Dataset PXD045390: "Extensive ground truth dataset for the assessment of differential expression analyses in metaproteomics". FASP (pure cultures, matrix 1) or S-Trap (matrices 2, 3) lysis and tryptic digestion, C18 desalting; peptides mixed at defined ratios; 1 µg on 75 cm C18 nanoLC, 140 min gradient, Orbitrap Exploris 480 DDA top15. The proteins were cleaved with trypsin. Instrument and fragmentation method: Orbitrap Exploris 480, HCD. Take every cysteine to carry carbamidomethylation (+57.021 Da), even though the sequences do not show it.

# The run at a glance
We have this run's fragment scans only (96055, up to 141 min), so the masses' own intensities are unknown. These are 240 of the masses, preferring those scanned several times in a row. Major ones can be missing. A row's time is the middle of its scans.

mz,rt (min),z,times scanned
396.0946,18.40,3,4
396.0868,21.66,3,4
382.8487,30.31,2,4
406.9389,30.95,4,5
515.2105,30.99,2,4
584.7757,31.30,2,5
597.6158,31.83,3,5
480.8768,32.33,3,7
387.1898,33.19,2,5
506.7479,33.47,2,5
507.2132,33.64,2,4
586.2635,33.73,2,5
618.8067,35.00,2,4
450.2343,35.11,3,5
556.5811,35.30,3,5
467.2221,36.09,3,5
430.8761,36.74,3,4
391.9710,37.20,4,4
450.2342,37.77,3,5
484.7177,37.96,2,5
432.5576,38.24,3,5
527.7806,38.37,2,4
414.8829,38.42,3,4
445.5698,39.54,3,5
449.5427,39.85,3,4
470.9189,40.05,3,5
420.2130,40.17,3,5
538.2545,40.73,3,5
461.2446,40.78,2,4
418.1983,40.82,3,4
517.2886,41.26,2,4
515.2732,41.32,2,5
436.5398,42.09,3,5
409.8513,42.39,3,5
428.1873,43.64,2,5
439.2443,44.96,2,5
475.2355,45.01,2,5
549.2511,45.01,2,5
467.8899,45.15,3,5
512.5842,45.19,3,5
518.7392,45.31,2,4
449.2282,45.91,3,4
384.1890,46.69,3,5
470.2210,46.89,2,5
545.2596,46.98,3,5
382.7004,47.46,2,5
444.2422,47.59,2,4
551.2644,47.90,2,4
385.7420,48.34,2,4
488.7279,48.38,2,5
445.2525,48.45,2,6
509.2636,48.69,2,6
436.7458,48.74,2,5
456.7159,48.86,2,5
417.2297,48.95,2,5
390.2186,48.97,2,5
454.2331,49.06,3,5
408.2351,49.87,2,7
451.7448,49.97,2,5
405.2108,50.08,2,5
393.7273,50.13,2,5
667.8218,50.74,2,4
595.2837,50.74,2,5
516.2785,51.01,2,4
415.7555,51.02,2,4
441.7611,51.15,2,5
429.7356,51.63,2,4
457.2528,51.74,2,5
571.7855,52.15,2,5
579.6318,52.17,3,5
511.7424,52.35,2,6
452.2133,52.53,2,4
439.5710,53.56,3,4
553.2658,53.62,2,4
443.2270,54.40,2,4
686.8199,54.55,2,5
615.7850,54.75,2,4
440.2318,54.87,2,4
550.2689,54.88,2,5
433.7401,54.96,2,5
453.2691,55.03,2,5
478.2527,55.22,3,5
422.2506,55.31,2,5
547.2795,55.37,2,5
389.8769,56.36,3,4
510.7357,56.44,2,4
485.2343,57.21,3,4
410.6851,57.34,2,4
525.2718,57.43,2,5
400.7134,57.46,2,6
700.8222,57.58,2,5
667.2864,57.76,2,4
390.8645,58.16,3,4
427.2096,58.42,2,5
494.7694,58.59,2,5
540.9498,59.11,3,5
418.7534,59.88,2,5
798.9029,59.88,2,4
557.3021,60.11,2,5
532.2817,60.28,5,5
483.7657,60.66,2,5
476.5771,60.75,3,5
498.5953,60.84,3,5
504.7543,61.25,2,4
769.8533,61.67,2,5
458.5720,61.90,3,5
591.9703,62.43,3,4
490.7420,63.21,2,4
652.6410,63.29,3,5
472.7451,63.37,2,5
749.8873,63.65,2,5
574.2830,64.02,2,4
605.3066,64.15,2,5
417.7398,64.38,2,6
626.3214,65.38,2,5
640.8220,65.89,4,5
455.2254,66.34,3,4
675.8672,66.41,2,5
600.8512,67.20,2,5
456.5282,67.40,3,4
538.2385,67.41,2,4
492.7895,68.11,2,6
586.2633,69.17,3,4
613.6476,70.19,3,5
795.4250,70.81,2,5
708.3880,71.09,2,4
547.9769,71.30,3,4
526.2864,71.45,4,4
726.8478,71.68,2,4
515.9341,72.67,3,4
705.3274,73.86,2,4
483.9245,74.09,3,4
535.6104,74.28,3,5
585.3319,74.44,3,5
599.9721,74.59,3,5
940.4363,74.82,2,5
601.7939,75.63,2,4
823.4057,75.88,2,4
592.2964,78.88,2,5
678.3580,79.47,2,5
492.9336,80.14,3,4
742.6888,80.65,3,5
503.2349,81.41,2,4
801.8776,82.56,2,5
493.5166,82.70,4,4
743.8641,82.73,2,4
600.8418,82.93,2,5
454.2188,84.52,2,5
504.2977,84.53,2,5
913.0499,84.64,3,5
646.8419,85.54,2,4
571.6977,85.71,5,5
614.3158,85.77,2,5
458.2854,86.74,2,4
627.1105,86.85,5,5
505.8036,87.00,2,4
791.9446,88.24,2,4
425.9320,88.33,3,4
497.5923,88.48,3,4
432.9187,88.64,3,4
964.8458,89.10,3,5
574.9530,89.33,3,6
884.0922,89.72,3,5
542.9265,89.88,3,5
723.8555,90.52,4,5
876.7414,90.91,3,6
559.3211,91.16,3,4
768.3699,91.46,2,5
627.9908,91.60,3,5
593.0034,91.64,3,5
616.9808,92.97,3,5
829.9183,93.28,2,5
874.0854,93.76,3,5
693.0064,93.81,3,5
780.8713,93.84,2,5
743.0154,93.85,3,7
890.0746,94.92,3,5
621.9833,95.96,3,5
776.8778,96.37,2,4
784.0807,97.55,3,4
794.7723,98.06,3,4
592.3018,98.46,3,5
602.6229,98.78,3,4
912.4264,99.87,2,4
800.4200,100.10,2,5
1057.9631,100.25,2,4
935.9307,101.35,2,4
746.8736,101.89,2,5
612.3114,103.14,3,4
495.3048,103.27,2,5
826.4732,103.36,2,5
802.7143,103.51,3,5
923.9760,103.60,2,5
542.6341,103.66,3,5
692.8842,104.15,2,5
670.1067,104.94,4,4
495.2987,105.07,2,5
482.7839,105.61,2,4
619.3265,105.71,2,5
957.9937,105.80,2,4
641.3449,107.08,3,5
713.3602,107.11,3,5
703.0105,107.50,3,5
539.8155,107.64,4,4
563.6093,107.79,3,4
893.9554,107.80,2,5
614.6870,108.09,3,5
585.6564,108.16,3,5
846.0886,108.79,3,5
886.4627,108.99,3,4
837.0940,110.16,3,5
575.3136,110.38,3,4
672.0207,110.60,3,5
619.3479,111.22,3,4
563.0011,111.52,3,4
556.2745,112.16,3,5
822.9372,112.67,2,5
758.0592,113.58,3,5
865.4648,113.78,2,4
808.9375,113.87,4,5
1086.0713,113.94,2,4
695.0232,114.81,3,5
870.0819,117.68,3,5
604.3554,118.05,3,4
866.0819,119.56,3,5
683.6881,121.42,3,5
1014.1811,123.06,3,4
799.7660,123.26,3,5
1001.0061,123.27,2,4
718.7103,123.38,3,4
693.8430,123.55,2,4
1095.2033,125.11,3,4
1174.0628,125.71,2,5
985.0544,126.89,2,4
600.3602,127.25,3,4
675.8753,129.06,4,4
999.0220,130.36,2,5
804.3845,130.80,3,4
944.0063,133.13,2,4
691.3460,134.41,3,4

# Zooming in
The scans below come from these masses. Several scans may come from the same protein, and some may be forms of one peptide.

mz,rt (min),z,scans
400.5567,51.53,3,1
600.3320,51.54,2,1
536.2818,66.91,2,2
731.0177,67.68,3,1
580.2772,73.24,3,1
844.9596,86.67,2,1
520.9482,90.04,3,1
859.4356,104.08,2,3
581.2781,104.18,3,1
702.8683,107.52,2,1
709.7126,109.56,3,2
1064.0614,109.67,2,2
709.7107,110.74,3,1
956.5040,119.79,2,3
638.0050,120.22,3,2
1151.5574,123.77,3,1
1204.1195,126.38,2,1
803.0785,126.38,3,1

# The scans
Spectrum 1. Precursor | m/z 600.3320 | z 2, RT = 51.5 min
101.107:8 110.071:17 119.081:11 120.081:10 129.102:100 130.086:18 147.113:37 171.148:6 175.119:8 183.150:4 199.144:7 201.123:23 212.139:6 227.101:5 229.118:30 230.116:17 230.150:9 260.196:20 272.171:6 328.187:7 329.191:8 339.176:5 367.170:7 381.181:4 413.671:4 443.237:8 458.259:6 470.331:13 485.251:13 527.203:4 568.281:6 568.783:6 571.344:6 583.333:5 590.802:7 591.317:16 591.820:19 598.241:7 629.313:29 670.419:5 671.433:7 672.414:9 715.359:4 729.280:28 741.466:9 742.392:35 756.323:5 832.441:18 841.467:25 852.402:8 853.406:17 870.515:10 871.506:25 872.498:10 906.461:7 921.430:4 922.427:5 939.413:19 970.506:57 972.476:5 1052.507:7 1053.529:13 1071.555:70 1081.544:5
Candidate: KTEVIWNGPR
Probability: 0.99
Annotated peaks: 101.107 = a1, 175.119 = y1, 212.139 = b2-H2O, 230.150 = b2, 272.171 = y2, 329.191 = y3, 443.237 = y4, 458.259 = b4, 571.344 = b5, 591.317 = parent-H2O++, 591.820 = parent-NH3++, 629.313 = y5, 742.392 = y6, 841.467 = y7, 970.506 = y8, 1071.555 = y9
Likely co-fragmented peptide: AGTHCAMPLLK, charge 2, m/z 599.81; its peaks: 147.113 = y1, 260.196 = y2, 367.170 = b4, 470.331 = y4, 527.203 = b5, 598.241 = b6, 672.414 = y6, 729.280 = b7, 832.441 = y7, 939.413 = b9

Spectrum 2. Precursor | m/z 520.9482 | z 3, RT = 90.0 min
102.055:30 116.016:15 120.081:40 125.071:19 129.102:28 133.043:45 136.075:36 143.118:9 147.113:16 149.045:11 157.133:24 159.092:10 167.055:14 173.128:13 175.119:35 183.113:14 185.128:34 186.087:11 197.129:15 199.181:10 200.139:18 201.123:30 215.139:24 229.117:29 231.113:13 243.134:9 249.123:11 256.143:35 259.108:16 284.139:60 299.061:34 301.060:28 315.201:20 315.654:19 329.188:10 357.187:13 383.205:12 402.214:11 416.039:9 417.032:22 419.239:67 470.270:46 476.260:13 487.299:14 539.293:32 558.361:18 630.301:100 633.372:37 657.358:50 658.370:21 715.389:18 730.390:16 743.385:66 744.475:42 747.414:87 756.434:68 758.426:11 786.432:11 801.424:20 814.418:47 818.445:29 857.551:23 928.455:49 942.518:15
Candidate: RAEICLANITPFR
Probability: 0.99
Annotated peaks: 102.055 = imm. E, 120.081 = imm. F, 133.043 = imm. C(cam), 175.119 = y1, 315.654 = b5++, 329.188 = a3, 357.187 = b3, 402.214 = y3-NH3, 419.239 = y3, 470.270 = b4, 630.301 = b5, 633.372 = y5, 715.389 = a6, 730.390 = y6-NH3, 743.385 = b6, 747.414 = y6, 786.432 = a7, 801.424 = y7-NH3, 814.418 = b7, 818.445 = y7

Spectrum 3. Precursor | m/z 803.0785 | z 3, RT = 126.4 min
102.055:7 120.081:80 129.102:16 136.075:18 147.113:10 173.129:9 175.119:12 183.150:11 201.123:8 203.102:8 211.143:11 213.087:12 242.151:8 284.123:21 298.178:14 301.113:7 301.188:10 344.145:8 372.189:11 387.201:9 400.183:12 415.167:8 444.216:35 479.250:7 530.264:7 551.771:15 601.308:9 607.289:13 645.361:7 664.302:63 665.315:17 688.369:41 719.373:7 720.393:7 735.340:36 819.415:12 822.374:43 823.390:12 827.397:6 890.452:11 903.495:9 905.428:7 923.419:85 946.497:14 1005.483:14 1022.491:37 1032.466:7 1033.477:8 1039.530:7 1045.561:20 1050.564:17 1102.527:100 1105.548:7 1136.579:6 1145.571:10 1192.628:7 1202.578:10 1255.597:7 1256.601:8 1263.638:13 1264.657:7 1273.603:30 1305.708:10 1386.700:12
Candidate: TTIYLAGPEVFLPDAMPIMAEK
Probability: 0.99
Annotated peaks: 102.055 = imm. E, 120.081 = imm. F, 129.102 = y1-H2O, 136.075 = imm. Y, 147.113 = y1, 203.102 = b2, 242.151 = LAG internal, 284.123 = GPE internal, 298.178 = b3-H2O, 415.167 = PDAM internal, 479.250 = b4, 551.771 = y10++, 645.361 = b6-H2O, 688.369 = y6, 720.393 = b7, 819.415 = y7, 890.452 = y8, 946.497 = b9, 1005.483 = y9, 1045.561 = b10, 1102.527 = y10, 1192.628 = b11, 1305.708 = b12

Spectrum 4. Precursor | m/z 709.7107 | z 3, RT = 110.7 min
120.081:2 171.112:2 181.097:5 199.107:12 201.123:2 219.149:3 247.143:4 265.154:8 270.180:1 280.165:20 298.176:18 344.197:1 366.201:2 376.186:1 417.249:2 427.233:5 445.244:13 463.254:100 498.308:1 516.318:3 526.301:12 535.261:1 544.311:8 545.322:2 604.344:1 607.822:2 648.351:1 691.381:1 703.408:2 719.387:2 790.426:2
Candidate: SKNPNLTLSGPDLAALLCSR
Probability: 0.90
Annotated peaks: 199.107 = b2-NH3, 427.233 = b4, 535.261 = y4, 648.351 = y5, 719.387 = y6, 790.426 = y7

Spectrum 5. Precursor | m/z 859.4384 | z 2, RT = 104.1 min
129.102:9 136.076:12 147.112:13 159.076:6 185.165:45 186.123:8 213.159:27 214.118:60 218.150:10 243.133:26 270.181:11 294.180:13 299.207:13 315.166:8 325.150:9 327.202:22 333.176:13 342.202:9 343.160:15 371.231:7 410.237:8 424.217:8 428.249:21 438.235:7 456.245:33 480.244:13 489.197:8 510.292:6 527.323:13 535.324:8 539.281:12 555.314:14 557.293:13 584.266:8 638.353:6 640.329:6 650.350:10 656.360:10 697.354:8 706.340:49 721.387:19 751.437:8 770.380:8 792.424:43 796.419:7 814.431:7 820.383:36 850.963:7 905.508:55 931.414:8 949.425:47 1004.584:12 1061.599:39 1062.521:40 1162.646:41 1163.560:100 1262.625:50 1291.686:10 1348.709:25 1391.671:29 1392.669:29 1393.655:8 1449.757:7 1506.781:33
Candidate: GGVLEVTLENPEFDAK
Probability: 0.99
Annotated peaks: 129.102 = y1-H2O, 147.112 = y1, 185.165 = VL-CO internal, 186.123 = a3, 213.159 = VL internal, 214.118 = b3, 218.150 = y2, 243.133 = LE internal, 270.181 = GVL internal, 299.207 = a4, 315.166 = y3-H2O, 327.202 = b4, 333.176 = y3, 342.202 = VLE internal, 428.249 = a5, 438.235 = b5-H2O, 456.245 = b5, 480.244 = y4, 489.197 = PEFD internal, 555.314 = b6, 638.353 = b7-H2O, 656.360 = b7, 706.340 = y6, 751.437 = b8-H2O, 820.383 = y7, 931.414 = y8-H2O, 949.425 = y8, 1163.560 = y10, 1262.625 = y11, 1391.671 = y12, 1392.669 = y12 isotope

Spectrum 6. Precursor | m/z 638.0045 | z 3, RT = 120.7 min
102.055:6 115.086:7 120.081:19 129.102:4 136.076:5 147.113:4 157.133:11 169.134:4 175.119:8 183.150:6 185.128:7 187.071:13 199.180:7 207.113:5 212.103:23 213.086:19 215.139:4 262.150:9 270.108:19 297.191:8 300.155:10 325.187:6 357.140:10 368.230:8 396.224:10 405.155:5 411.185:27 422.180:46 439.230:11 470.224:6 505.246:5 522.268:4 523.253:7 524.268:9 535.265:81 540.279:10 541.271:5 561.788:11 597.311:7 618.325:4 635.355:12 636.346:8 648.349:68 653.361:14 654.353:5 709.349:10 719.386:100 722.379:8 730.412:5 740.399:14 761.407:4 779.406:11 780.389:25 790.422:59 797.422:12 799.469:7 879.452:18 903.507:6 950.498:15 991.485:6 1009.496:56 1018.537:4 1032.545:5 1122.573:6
Against scan 4, this peptide measures about 215.12 Da lighter. The peaks in common include scan 4's y4, y5, y6 and y7.
Candidate: NPNLTLSGPDLAALLCSR
Probability: 0.95
Annotated peaks: 157.133 = LA-CO internal, 175.119 = y1, 185.128 = LA internal, 212.103 = b2, 213.086 = PD internal, 215.139 = LT internal, 262.150 = y2, 270.108 = GPD internal, 300.155 = DLA internal, 325.187 = PNL internal, 357.140 = SGPD internal, 405.155 = y3-NH3, 422.180 = y3, 439.230 = b4, 522.268 = b5-H2O, 523.253 = b5-NH3, 535.265 = y4, 540.279 = b5, 635.355 = b6-H2O, 648.349 = y5, 653.361 = b6, 719.386 = y6, 722.379 = b7-H2O, 740.399 = b7, 779.406 = b8-H2O, 780.389 = b8-NH3, 790.422 = y7, 903.507 = y8, 991.485 = b10-H2O, 1009.496 = b10, 1018.537 = y9, 1122.573 = b11

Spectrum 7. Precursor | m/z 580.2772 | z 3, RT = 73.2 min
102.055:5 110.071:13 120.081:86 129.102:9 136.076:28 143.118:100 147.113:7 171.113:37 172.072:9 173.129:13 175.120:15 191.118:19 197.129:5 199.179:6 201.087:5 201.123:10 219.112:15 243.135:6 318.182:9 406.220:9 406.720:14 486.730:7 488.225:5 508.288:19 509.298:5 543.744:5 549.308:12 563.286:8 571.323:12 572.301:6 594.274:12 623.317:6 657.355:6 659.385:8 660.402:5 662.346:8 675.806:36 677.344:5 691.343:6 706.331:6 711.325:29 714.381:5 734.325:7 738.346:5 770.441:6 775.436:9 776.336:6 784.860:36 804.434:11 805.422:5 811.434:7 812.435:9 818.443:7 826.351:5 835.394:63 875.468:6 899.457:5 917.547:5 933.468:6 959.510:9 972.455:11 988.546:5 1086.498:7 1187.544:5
Candidate: AVFAYTNHPDDYGLR
Probability: 0.99
Annotated peaks: 110.071 = imm. H, 120.081 = imm. F, 136.076 = imm. Y, 143.118 = a2, 171.113 = b2, 175.120 = y1, 191.118 = FA-CO internal, 219.112 = FA internal, 318.182 = b3, 486.730 = y8++, 508.288 = y4, 594.274 = y10++, 623.317 = y5, 675.806 = y11++, 711.325 = y12++, 738.346 = y6, 784.860 = y13++, 835.394 = y7, 972.455 = y8, 1086.498 = y9, 1187.544 = y10

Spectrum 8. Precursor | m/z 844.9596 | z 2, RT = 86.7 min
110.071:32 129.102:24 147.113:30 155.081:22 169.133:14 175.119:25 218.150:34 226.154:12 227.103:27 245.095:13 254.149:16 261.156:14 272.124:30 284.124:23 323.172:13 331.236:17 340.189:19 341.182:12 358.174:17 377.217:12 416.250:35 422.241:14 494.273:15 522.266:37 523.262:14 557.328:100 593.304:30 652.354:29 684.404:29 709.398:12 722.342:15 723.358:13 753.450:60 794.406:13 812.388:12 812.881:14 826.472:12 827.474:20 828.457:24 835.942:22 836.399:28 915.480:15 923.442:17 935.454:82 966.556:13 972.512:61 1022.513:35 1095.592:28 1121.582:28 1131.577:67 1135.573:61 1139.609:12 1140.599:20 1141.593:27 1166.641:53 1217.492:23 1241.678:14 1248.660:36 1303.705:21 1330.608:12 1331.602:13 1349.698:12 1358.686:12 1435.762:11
Candidate: unassigned
Some peaks fit a peptide that may have been co-isolated: DGVLHAENVPVPEIAK, charge 2, m/z 844.46; its peaks: 147.113 = y1, 218.150 = y2, 272.124 = b3, 331.236 = y3, 522.266 = b5, 557.328 = y5, 593.304 = b6, 722.342 = b7, 753.450 = y7, 935.454 = b9, 966.556 = y9, 1131.577 = b11, 1166.641 = y11, 1303.705 = y12

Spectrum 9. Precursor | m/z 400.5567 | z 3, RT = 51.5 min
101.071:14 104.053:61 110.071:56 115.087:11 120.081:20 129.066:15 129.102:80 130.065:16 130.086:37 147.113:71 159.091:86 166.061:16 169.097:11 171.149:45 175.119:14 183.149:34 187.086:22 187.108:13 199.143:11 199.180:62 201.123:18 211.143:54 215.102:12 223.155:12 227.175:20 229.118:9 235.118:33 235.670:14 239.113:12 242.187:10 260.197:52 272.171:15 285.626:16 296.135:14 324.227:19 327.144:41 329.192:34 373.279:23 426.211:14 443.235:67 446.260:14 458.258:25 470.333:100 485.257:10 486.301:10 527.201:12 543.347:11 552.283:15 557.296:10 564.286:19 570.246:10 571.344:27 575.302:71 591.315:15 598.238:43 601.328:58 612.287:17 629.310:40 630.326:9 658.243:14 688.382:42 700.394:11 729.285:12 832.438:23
Same neutral mass as scan 1, in a different charge state and at about the same time. Shared peaks include scan 1's b4, b5, y1, y2, y3, y4 and y5.
Candidate: KTEVIWNGPR
Probability: 0.99
Annotated peaks: 159.091 = imm. W, 175.119 = y1, 272.171 = y2, 329.192 = y3, 426.211 = y4-NH3, 443.235 = y4, 458.258 = b4, 543.347 = a5, 571.344 = b5, 612.287 = y5-NH3, 629.310 = y5
Likely co-fragmented peptide: AGTHCAMPLLK, charge 3, m/z 400.21; its peaks: 129.066 = b2, 147.113 = y1, 260.197 = y2, 373.279 = y3, 470.333 = y4, 527.201 = b5, 598.238 = b6, 832.438 = y7

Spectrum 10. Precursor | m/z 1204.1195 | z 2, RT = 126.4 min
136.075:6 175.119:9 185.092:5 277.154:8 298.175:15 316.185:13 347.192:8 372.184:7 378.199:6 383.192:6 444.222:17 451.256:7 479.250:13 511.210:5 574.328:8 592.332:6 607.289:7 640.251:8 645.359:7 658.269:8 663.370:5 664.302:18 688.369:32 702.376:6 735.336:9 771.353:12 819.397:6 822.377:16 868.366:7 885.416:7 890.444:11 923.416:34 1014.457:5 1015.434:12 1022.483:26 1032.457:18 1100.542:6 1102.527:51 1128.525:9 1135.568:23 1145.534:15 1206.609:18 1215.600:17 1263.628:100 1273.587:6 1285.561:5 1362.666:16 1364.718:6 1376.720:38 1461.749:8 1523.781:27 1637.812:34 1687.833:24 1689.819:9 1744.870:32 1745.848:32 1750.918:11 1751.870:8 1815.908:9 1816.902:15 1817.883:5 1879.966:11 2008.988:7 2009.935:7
Same neutral mass as scan 3, in a different charge state and at about the same time. The peaks in common include that scan's b4, y6, y7, y8 and y10.
Candidate: TTIYLAGPEVFLPDAMPIMAEK
Probability: 0.99
Annotated peaks: 136.075 = imm. Y, 185.092 = b2-H2O, 298.175 = b3-H2O, 316.185 = b3, 347.192 = y3, 378.199 = TIY internal, 383.192 = GPEV internal, 451.256 = a4, 479.250 = b4, 574.328 = b5-H2O, 592.332 = b5, 645.359 = b6-H2O, 663.370 = b6, 688.369 = y6, 702.376 = b7-H2O, 819.397 = y7, 890.444 = y8, 1102.527 = y10, 1215.600 = y11, 1362.666 = y12, 1461.749 = y13, 1687.833 = y15, 1744.870 = y16, 1815.908 = y17, 1816.902 = b17

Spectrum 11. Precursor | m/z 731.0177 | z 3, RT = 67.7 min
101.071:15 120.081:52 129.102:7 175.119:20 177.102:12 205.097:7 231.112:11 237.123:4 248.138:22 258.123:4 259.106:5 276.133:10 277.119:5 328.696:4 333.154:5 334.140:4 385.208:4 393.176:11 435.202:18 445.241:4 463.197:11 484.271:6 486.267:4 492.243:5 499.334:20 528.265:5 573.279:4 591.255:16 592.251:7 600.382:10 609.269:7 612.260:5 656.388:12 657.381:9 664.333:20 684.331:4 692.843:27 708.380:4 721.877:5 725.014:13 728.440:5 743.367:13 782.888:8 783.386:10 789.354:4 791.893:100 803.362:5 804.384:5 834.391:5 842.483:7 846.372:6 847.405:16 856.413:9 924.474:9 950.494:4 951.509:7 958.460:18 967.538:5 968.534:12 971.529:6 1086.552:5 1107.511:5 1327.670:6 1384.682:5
Candidate: QFGFEPTGPGSDENQTPVKR
Probability: 0.99
Annotated peaks: 101.071 = a1, 120.081 = imm. F, 175.119 = y1, 177.102 = FG-CO internal, 205.097 = FG internal, 248.138 = a2, 258.123 = b2-H2O, 259.106 = b2-NH3, 276.133 = b2, 277.119 = FE internal, 333.154 = b3, 334.140 = GFE internal, 463.197 = b4-NH3, 486.267 = y8++, 499.334 = y4, 591.255 = b5-H2O, 600.382 = y5, 609.269 = b5, 664.333 = y12++, 684.331 = y13-NH3++, 692.843 = y13++, 725.014 = parent-H2O+++, 728.440 = y6, 743.367 = y14++, 782.888 = y15-H2O++, 783.386 = y15-NH3++, 789.354 = b7-H2O, 791.893 = y15++, 842.483 = y7, 846.372 = b8-H2O, 847.405 = y16-H2O++, 856.413 = y16++, 958.460 = y18++, 971.529 = y8, 1086.552 = y9, 1327.670 = y12, 1384.682 = y13

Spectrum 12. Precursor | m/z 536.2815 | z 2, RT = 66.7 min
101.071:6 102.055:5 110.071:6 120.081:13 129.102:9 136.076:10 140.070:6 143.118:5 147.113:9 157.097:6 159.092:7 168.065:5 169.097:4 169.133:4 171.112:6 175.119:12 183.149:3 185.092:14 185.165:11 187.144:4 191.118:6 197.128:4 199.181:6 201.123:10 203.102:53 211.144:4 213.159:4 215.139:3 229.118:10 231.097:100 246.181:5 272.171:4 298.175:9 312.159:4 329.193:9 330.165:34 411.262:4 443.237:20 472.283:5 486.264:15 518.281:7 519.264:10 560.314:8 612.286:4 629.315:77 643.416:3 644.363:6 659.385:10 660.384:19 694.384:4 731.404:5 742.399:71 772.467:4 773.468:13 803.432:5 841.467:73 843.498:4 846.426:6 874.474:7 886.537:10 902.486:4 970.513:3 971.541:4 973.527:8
Compared with scan 9, the neutral mass is about 128.10 Da lighter. Shared peaks include that scan's y1, y2, y3, y4 and y5. Moved by the same mass: that scan's b4 to 330.165 (b3 here).
Candidate: TEVIWNGPR
Probability: 0.99
Annotated peaks: 102.055 = imm. E, 159.092 = imm. W, 175.119 = y1, 185.165 = VI-CO internal, 201.123 = EV-CO internal, 203.102 = a2, 213.159 = VI internal, 229.118 = EV internal, 231.097 = b2, 272.171 = y2, 329.193 = y3, 330.165 = b3, 443.237 = y4, 612.286 = y5-NH3, 629.315 = y5, 742.399 = y6, 841.467 = y7, 970.513 = y8
Likely co-fragmented peptide: SPLIVGQVTR, charge 2, m/z 535.32; its peaks: 185.092 = b2, 298.175 = b3, 411.262 = b4, 560.314 = y5, 659.385 = y6, 772.467 = y7

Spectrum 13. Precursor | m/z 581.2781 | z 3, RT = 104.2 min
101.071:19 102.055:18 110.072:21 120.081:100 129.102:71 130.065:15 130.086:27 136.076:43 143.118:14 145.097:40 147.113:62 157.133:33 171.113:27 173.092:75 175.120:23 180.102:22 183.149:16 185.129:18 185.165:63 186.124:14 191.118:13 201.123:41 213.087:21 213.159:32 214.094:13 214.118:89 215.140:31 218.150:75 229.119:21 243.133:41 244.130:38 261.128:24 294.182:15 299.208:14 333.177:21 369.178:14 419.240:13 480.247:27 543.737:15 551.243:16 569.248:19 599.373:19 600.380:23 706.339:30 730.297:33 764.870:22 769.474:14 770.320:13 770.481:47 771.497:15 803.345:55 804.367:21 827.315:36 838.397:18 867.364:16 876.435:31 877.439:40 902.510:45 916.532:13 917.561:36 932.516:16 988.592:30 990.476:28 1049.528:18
Candidate: GGVLEVTLENPEFDAK + an aluminium ion in place of three protons (+23.958 Da) (site open)
Probability: 0.40
Annotated peaks: 102.055 = imm. E, 120.081 = imm. F, 129.102 = y1-H2O, 130.086 = y1-NH3, 147.113 = y1, 186.124 = a3, 201.123 = y2-NH3, 214.118 = b3, 218.150 = y2, 333.177 = y3, 480.247 = y4, 543.737 = y9++, 730.297 = y6, 827.315 = y7-NH3

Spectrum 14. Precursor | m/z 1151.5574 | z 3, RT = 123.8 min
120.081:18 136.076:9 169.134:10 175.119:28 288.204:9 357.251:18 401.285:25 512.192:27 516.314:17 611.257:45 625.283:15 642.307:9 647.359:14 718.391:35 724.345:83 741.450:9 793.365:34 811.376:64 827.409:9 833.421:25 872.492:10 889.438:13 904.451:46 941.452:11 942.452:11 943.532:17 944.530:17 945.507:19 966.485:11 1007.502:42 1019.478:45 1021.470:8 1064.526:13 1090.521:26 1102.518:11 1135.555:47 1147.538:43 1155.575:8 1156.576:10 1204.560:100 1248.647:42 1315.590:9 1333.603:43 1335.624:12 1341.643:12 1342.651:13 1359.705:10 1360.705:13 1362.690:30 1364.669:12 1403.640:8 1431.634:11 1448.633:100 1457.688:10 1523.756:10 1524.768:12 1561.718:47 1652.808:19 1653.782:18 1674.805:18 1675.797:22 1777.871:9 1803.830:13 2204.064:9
Candidate: VCHDVISPVGAINN(+0.98)GLELLDEGGADADAMDLIR selected as M+2
Probability: 0.80
Alternatives: VCHDVISPVGAINNGLELLDEGGADADAMDLIR selected as M+3 (0.10)
Deamidation and a 13C precursor both add about 1 Da.
Annotated peaks under the best match: 175.119 = y1, 288.204 = y2, 401.285 = y3, 512.192 = b4, 516.314 = y4, 611.257 = b5, 647.359 = y5, 718.391 = y6, 724.345 = b6, 793.365 = b7-H2O, 811.376 = b7, 833.421 = y7, 904.451 = y8, 1007.502 = b9, 1019.478 = y9, 1064.526 = b10, 1090.521 = y10, 1135.555 = b11, 1147.538 = y11, 1204.560 = y12, 1248.647 = b12, 1315.590 = y13-H2O, 1333.603 = y13, 1362.690 = b13, 1448.633 = y14, 1561.718 = y15, 1674.805 = y16, 1675.797 = y16 isotope, 1803.830 = y17

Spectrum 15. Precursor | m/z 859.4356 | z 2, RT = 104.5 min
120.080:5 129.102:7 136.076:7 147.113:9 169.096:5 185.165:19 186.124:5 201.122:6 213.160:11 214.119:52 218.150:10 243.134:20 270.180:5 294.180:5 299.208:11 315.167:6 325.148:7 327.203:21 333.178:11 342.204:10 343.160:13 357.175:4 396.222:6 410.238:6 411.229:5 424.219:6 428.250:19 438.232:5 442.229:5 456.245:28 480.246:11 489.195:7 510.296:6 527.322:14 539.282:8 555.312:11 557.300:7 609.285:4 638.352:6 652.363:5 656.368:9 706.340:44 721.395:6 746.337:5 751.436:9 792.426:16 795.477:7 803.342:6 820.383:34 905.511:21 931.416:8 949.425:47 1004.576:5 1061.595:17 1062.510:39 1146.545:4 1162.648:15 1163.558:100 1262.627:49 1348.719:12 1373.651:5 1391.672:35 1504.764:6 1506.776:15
The same precursor as scan 5 and at about the same time. The peaks in common include scan 5's y3, y4, y6, y7, y8, y10, y11 and y12.
Candidate: GGVLEVTLENPEFDAK
Probability: 0.99
Annotated peaks: 120.080 = imm. F, 129.102 = y1-H2O, 147.113 = y1, 185.165 = VL-CO internal, 186.124 = a3, 201.122 = y2-NH3, 213.160 = VL internal, 214.119 = b3, 218.150 = y2, 243.134 = LE internal, 270.180 = GVL internal, 299.208 = a4, 315.167 = y3-H2O, 327.203 = b4, 333.178 = y3, 342.204 = VLE internal, 357.175 = LEN internal, 428.250 = a5, 438.232 = b5-H2O, 456.245 = b5, 480.246 = y4, 489.195 = PEFD internal, 527.322 = a6, 555.312 = b6, 609.285 = y5, 638.352 = b7-H2O, 656.368 = b7, 706.340 = y6, 751.436 = b8-H2O, 820.383 = y7, 931.416 = y8-H2O, 949.425 = y8, 1062.510 = y9, 1163.558 = y10, 1262.627 = y11, 1373.651 = y12-H2O, 1391.672 = y12, 1504.764 = y13

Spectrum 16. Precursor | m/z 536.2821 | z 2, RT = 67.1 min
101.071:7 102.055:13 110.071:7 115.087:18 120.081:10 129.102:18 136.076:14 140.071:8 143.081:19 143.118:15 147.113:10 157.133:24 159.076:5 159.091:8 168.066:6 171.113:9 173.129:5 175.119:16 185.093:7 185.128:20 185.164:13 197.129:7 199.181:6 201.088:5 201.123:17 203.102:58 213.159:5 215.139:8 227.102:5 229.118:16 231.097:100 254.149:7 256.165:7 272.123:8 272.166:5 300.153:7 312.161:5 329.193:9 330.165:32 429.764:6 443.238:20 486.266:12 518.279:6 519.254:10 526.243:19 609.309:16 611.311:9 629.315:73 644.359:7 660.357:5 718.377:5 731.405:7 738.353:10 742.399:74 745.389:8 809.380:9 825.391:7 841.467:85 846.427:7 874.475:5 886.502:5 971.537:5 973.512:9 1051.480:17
The same precursor as scan 12 and at about the same time. The peaks in common include that scan's b2, b3, y1, y3, y4, y5, y6 and y7.
Candidate: TEVIWNGPR
Probability: 0.99
Annotated peaks: 102.055 = imm. E, 159.091 = imm. W, 175.119 = y1, 185.164 = VI-CO internal, 201.123 = EV-CO internal, 203.102 = a2, 213.159 = VI internal, 229.118 = EV internal, 231.097 = b2, 329.193 = y3, 330.165 = b3, 443.238 = y4, 629.315 = y5, 742.399 = y6, 841.467 = y7

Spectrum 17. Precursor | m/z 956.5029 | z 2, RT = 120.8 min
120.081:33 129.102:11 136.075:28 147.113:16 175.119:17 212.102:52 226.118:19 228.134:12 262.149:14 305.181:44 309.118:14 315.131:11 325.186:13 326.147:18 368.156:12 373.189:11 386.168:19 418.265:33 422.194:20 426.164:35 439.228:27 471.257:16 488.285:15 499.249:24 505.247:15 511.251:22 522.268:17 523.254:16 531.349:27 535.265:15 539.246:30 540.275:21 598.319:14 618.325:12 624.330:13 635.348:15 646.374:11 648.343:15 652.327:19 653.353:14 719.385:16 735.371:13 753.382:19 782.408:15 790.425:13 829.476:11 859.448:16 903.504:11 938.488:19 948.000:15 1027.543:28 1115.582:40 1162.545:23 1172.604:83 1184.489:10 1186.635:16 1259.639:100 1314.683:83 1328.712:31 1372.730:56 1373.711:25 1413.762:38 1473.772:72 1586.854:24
The same neutral mass as scan 6, at another charge and at about the same time. The peaks in common include scan 6's b6, y1, y2, y4, y5, y6, y7 and y8.
Candidate: NPNLTLSGPDLAALLCSR
Probability: 0.99
Annotated peaks: 175.119 = y1, 212.102 = b2, 228.134 = NL internal, 262.149 = y2, 309.118 = b3-NH3, 325.186 = PNL internal, 326.147 = b3, 439.228 = b4, 522.268 = b5-H2O, 523.254 = b5-NH3, 535.265 = y4, 540.275 = b5, 635.348 = b6-H2O, 648.343 = y5, 653.353 = b6, 719.385 = y6, 790.425 = y7, 903.504 = y8, 1115.582 = y10, 1172.604 = y11, 1259.639 = y12, 1372.730 = y13, 1473.772 = y14, 1586.854 = y15

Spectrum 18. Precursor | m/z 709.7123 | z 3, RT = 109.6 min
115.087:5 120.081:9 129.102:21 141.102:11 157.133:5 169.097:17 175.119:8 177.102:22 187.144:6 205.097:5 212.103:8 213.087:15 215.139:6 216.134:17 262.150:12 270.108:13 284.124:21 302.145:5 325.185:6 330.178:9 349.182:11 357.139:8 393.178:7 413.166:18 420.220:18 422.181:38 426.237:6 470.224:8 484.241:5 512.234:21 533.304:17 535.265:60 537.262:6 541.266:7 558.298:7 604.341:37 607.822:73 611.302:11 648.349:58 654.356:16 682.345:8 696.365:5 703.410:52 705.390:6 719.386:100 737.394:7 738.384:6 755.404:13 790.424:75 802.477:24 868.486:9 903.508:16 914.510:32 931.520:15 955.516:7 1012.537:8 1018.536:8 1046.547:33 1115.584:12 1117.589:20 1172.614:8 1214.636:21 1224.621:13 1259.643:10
Same precursor as scan 4. The peaks in common include that scan's y4, y5, y6 and y7.
Candidate: SKNPNLTLSGPDLAALLCSR
Probability: 0.99
Annotated peaks: 175.119 = y1, 187.144 = LT-CO internal, 212.103 = NP internal, 213.087 = PD internal, 215.139 = LT internal, 216.134 = b2, 262.150 = y2, 270.108 = GPD internal, 325.185 = PNL internal, 330.178 = b3, 357.139 = SGPD internal, 422.181 = y3, 426.237 = b8-NH3++, 535.265 = y4, 558.298 = y10++, 648.349 = y5, 654.356 = b6, 696.365 = b14-NH3++, 719.386 = y6, 737.394 = y14++, 738.384 = b7-NH3, 755.404 = b7, 790.424 = y7, 868.486 = b8, 903.508 = y8, 955.516 = b9, 1012.537 = b10, 1018.536 = y9, 1115.584 = y10, 1172.614 = y11, 1224.621 = b12, 1259.643 = y12
Likely co-fragmented peptide: GFPADEVVALASSR, charge 2, m/z 709.87; its peaks: 205.097 = b2, 349.182 = y3, 420.220 = y4, 533.304 = y5, 604.341 = y6, 703.410 = y7, 802.477 = y8, 931.520 = y9, 1046.547 = y10, 1117.589 = y11, 1214.636 = y12

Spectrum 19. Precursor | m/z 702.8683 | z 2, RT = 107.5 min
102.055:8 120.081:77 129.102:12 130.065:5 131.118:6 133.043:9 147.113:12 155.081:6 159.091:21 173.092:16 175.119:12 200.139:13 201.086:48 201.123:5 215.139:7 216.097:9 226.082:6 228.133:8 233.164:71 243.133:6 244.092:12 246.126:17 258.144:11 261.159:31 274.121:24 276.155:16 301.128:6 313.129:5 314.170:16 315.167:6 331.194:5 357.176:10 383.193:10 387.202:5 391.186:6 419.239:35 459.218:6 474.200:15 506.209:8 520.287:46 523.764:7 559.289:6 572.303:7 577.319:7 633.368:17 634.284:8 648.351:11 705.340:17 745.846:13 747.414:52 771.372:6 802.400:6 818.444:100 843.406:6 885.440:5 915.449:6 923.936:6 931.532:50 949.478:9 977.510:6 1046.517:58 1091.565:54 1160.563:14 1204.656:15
Compared with scan 2, this peptide measures about 156.10 Da lighter. Shared peaks include scan 2's y1, y3, y5, y6 and y7. Moved by the same mass: that scan's b3 to 201.086 (b2 here), b4 to 314.170 (b3 here), b5 to 474.200 (b4 here).
Candidate: AEICLANITPFR
Probability: 0.99
Annotated peaks: 102.055 = imm. E, 120.081 = imm. F, 133.043 = imm. C(cam), 173.092 = a2, 175.119 = y1, 200.139 = NI-CO internal, 201.086 = b2, 215.139 = IT internal, 228.133 = NI internal, 243.133 = EI internal, 246.126 = IC-CO internal, 274.121 = IC internal, 314.170 = b3, 387.202 = ICL internal, 419.239 = y3, 474.200 = b4, 520.287 = y4, 633.368 = y5, 747.414 = y6, 818.444 = y7, 885.440 = b8, 931.532 = y8, 1091.565 = y9, 1204.656 = y10
Likely co-fragmented peptide: FLENLGSWNPMLAKDDEK, charge 3, m/z 703.01; its peaks: 147.113 = y1, 261.159 = b2, 276.155 = y2, 506.209 = y4, 705.340 = y6, 1046.517 = y9, 1160.563 = y10

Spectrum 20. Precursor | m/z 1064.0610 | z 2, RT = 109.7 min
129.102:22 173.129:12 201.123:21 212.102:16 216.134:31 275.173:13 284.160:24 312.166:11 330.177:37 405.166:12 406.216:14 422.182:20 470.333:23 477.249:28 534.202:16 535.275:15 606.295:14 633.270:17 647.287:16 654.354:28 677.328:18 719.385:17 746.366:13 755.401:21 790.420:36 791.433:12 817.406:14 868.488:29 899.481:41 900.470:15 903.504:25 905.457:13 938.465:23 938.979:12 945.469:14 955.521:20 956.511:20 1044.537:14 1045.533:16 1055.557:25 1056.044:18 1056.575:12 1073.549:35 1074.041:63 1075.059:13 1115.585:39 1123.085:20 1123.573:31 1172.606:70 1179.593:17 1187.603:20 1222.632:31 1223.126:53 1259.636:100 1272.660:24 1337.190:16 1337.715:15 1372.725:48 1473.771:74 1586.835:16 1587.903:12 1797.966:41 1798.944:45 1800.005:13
The same neutral mass as scan 18, at another charge and at about the same time. Shared peaks include scan 18's b9, y3, y6, y7, y8, y10, y11 and y12.
Candidate: SKNPNLTLSGPDLAALLCSR
Probability: 0.99
Annotated peaks: 173.129 = LS-CO internal, 201.123 = LS internal, 212.102 = NP internal, 216.134 = b2, 312.166 = b3-H2O, 330.177 = b3, 422.182 = y3, 654.354 = b6, 719.385 = y6, 755.401 = b7, 790.420 = y7, 868.488 = b8, 899.481 = y17++, 903.504 = y8, 955.521 = b9, 956.511 = y18++, 1055.557 = parent-NH3++, 1115.585 = y10, 1172.606 = y11, 1259.636 = y12, 1337.715 = b13, 1372.725 = y13, 1473.771 = y14, 1586.835 = y15, 1797.966 = y17

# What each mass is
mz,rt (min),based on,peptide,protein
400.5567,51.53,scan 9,KTEVIWNGPR,Histidine phosphotransferase ChpT C-terminal domain-containing protein (Q1MCT0)
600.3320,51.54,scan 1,KTEVIWNGPR,Histidine phosphotransferase ChpT C-terminal domain-containing protein (Q1MCT0)
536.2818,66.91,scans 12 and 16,TEVIWNGPR,Histidine phosphotransferase ChpT C-terminal domain-containing protein (Q1MCT0)
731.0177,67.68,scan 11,QFGFEPTGPGSDENQTPVKR,Nucleoside 2-deoxyribosyltransferase (Q1MI99)
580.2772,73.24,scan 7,AVFAYTNHPDDYGLR,Nucleoside 2-deoxyribosyltransferase (Q1MI99)
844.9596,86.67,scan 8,not assigned,-
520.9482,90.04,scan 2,RAEICLANITPFR,Nucleoside 2-deoxyribosyltransferase (Q1MI99)
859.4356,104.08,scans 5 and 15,GGVLEVTLENPEFDAK,Histidine phosphotransferase ChpT C-terminal domain-containing protein (Q1MCT0)
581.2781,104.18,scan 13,"GGVLEVTLENPEFDAK plus an aluminium ion in place of three protons (+23.958 Da), site not determined (only a guess)","Histidine phosphotransferase ChpT C-terminal domain-containing protein (Q1MCT0), if the peptide is right"
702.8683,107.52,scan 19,AEICLANITPFR,Nucleoside 2-deoxyribosyltransferase (Q1MI99)
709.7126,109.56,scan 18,SKNPNLTLSGPDLAALLCSR,Histidine phosphotransferase ChpT C-terminal domain-containing protein (Q1MCT0)
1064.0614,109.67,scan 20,SKNPNLTLSGPDLAALLCSR,Histidine phosphotransferase ChpT C-terminal domain-containing protein (Q1MCT0)
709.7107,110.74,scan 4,SKNPNLTLSGPDLAALLCSR,Histidine phosphotransferase ChpT C-terminal domain-containing protein (Q1MCT0)
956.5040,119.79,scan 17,NPNLTLSGPDLAALLCSR,Histidine phosphotransferase ChpT C-terminal domain-containing protein (Q1MCT0)
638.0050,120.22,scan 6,NPNLTLSGPDLAALLCSR,Histidine phosphotransferase ChpT C-terminal domain-containing protein (Q1MCT0)
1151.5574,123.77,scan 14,VCHDVISPVGAINN(+0.98)GLELLDEGGADADAMDLIR selected as M+2 (uncertain),Histidine phosphotransferase ChpT C-terminal domain-containing protein (Q1MCT0)
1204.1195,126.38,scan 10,TTIYLAGPEVFLPDAMPIMAEK,Nucleoside 2-deoxyribosyltransferase (Q1MI99)
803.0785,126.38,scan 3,TTIYLAGPEVFLPDAMPIMAEK,Nucleoside 2-deoxyribosyltransferase (Q1MI99)

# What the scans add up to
- Scans 1, 4, 5, 6, 9, 12, 14, 15, 16, 17, 18 and 20: 6 peptides of Histidine phosphotransferase ChpT C-terminal domain-containing protein (RL3760, Q1MCT0, Rhizobium johnstonii). These scans cover residues 3-55, 100-109 and 134-149 of its 216 residues. Scan 13 may belong here too.
- Scans 2, 3, 7, 10, 11 and 19: 5 peptides of Nucleoside 2-deoxyribosyltransferase (RL1816, Q1MI99, Rhizobium johnstonii). These scans cover residues 2-23, 29-48, 63-75 and 96-110 of its 196 residues.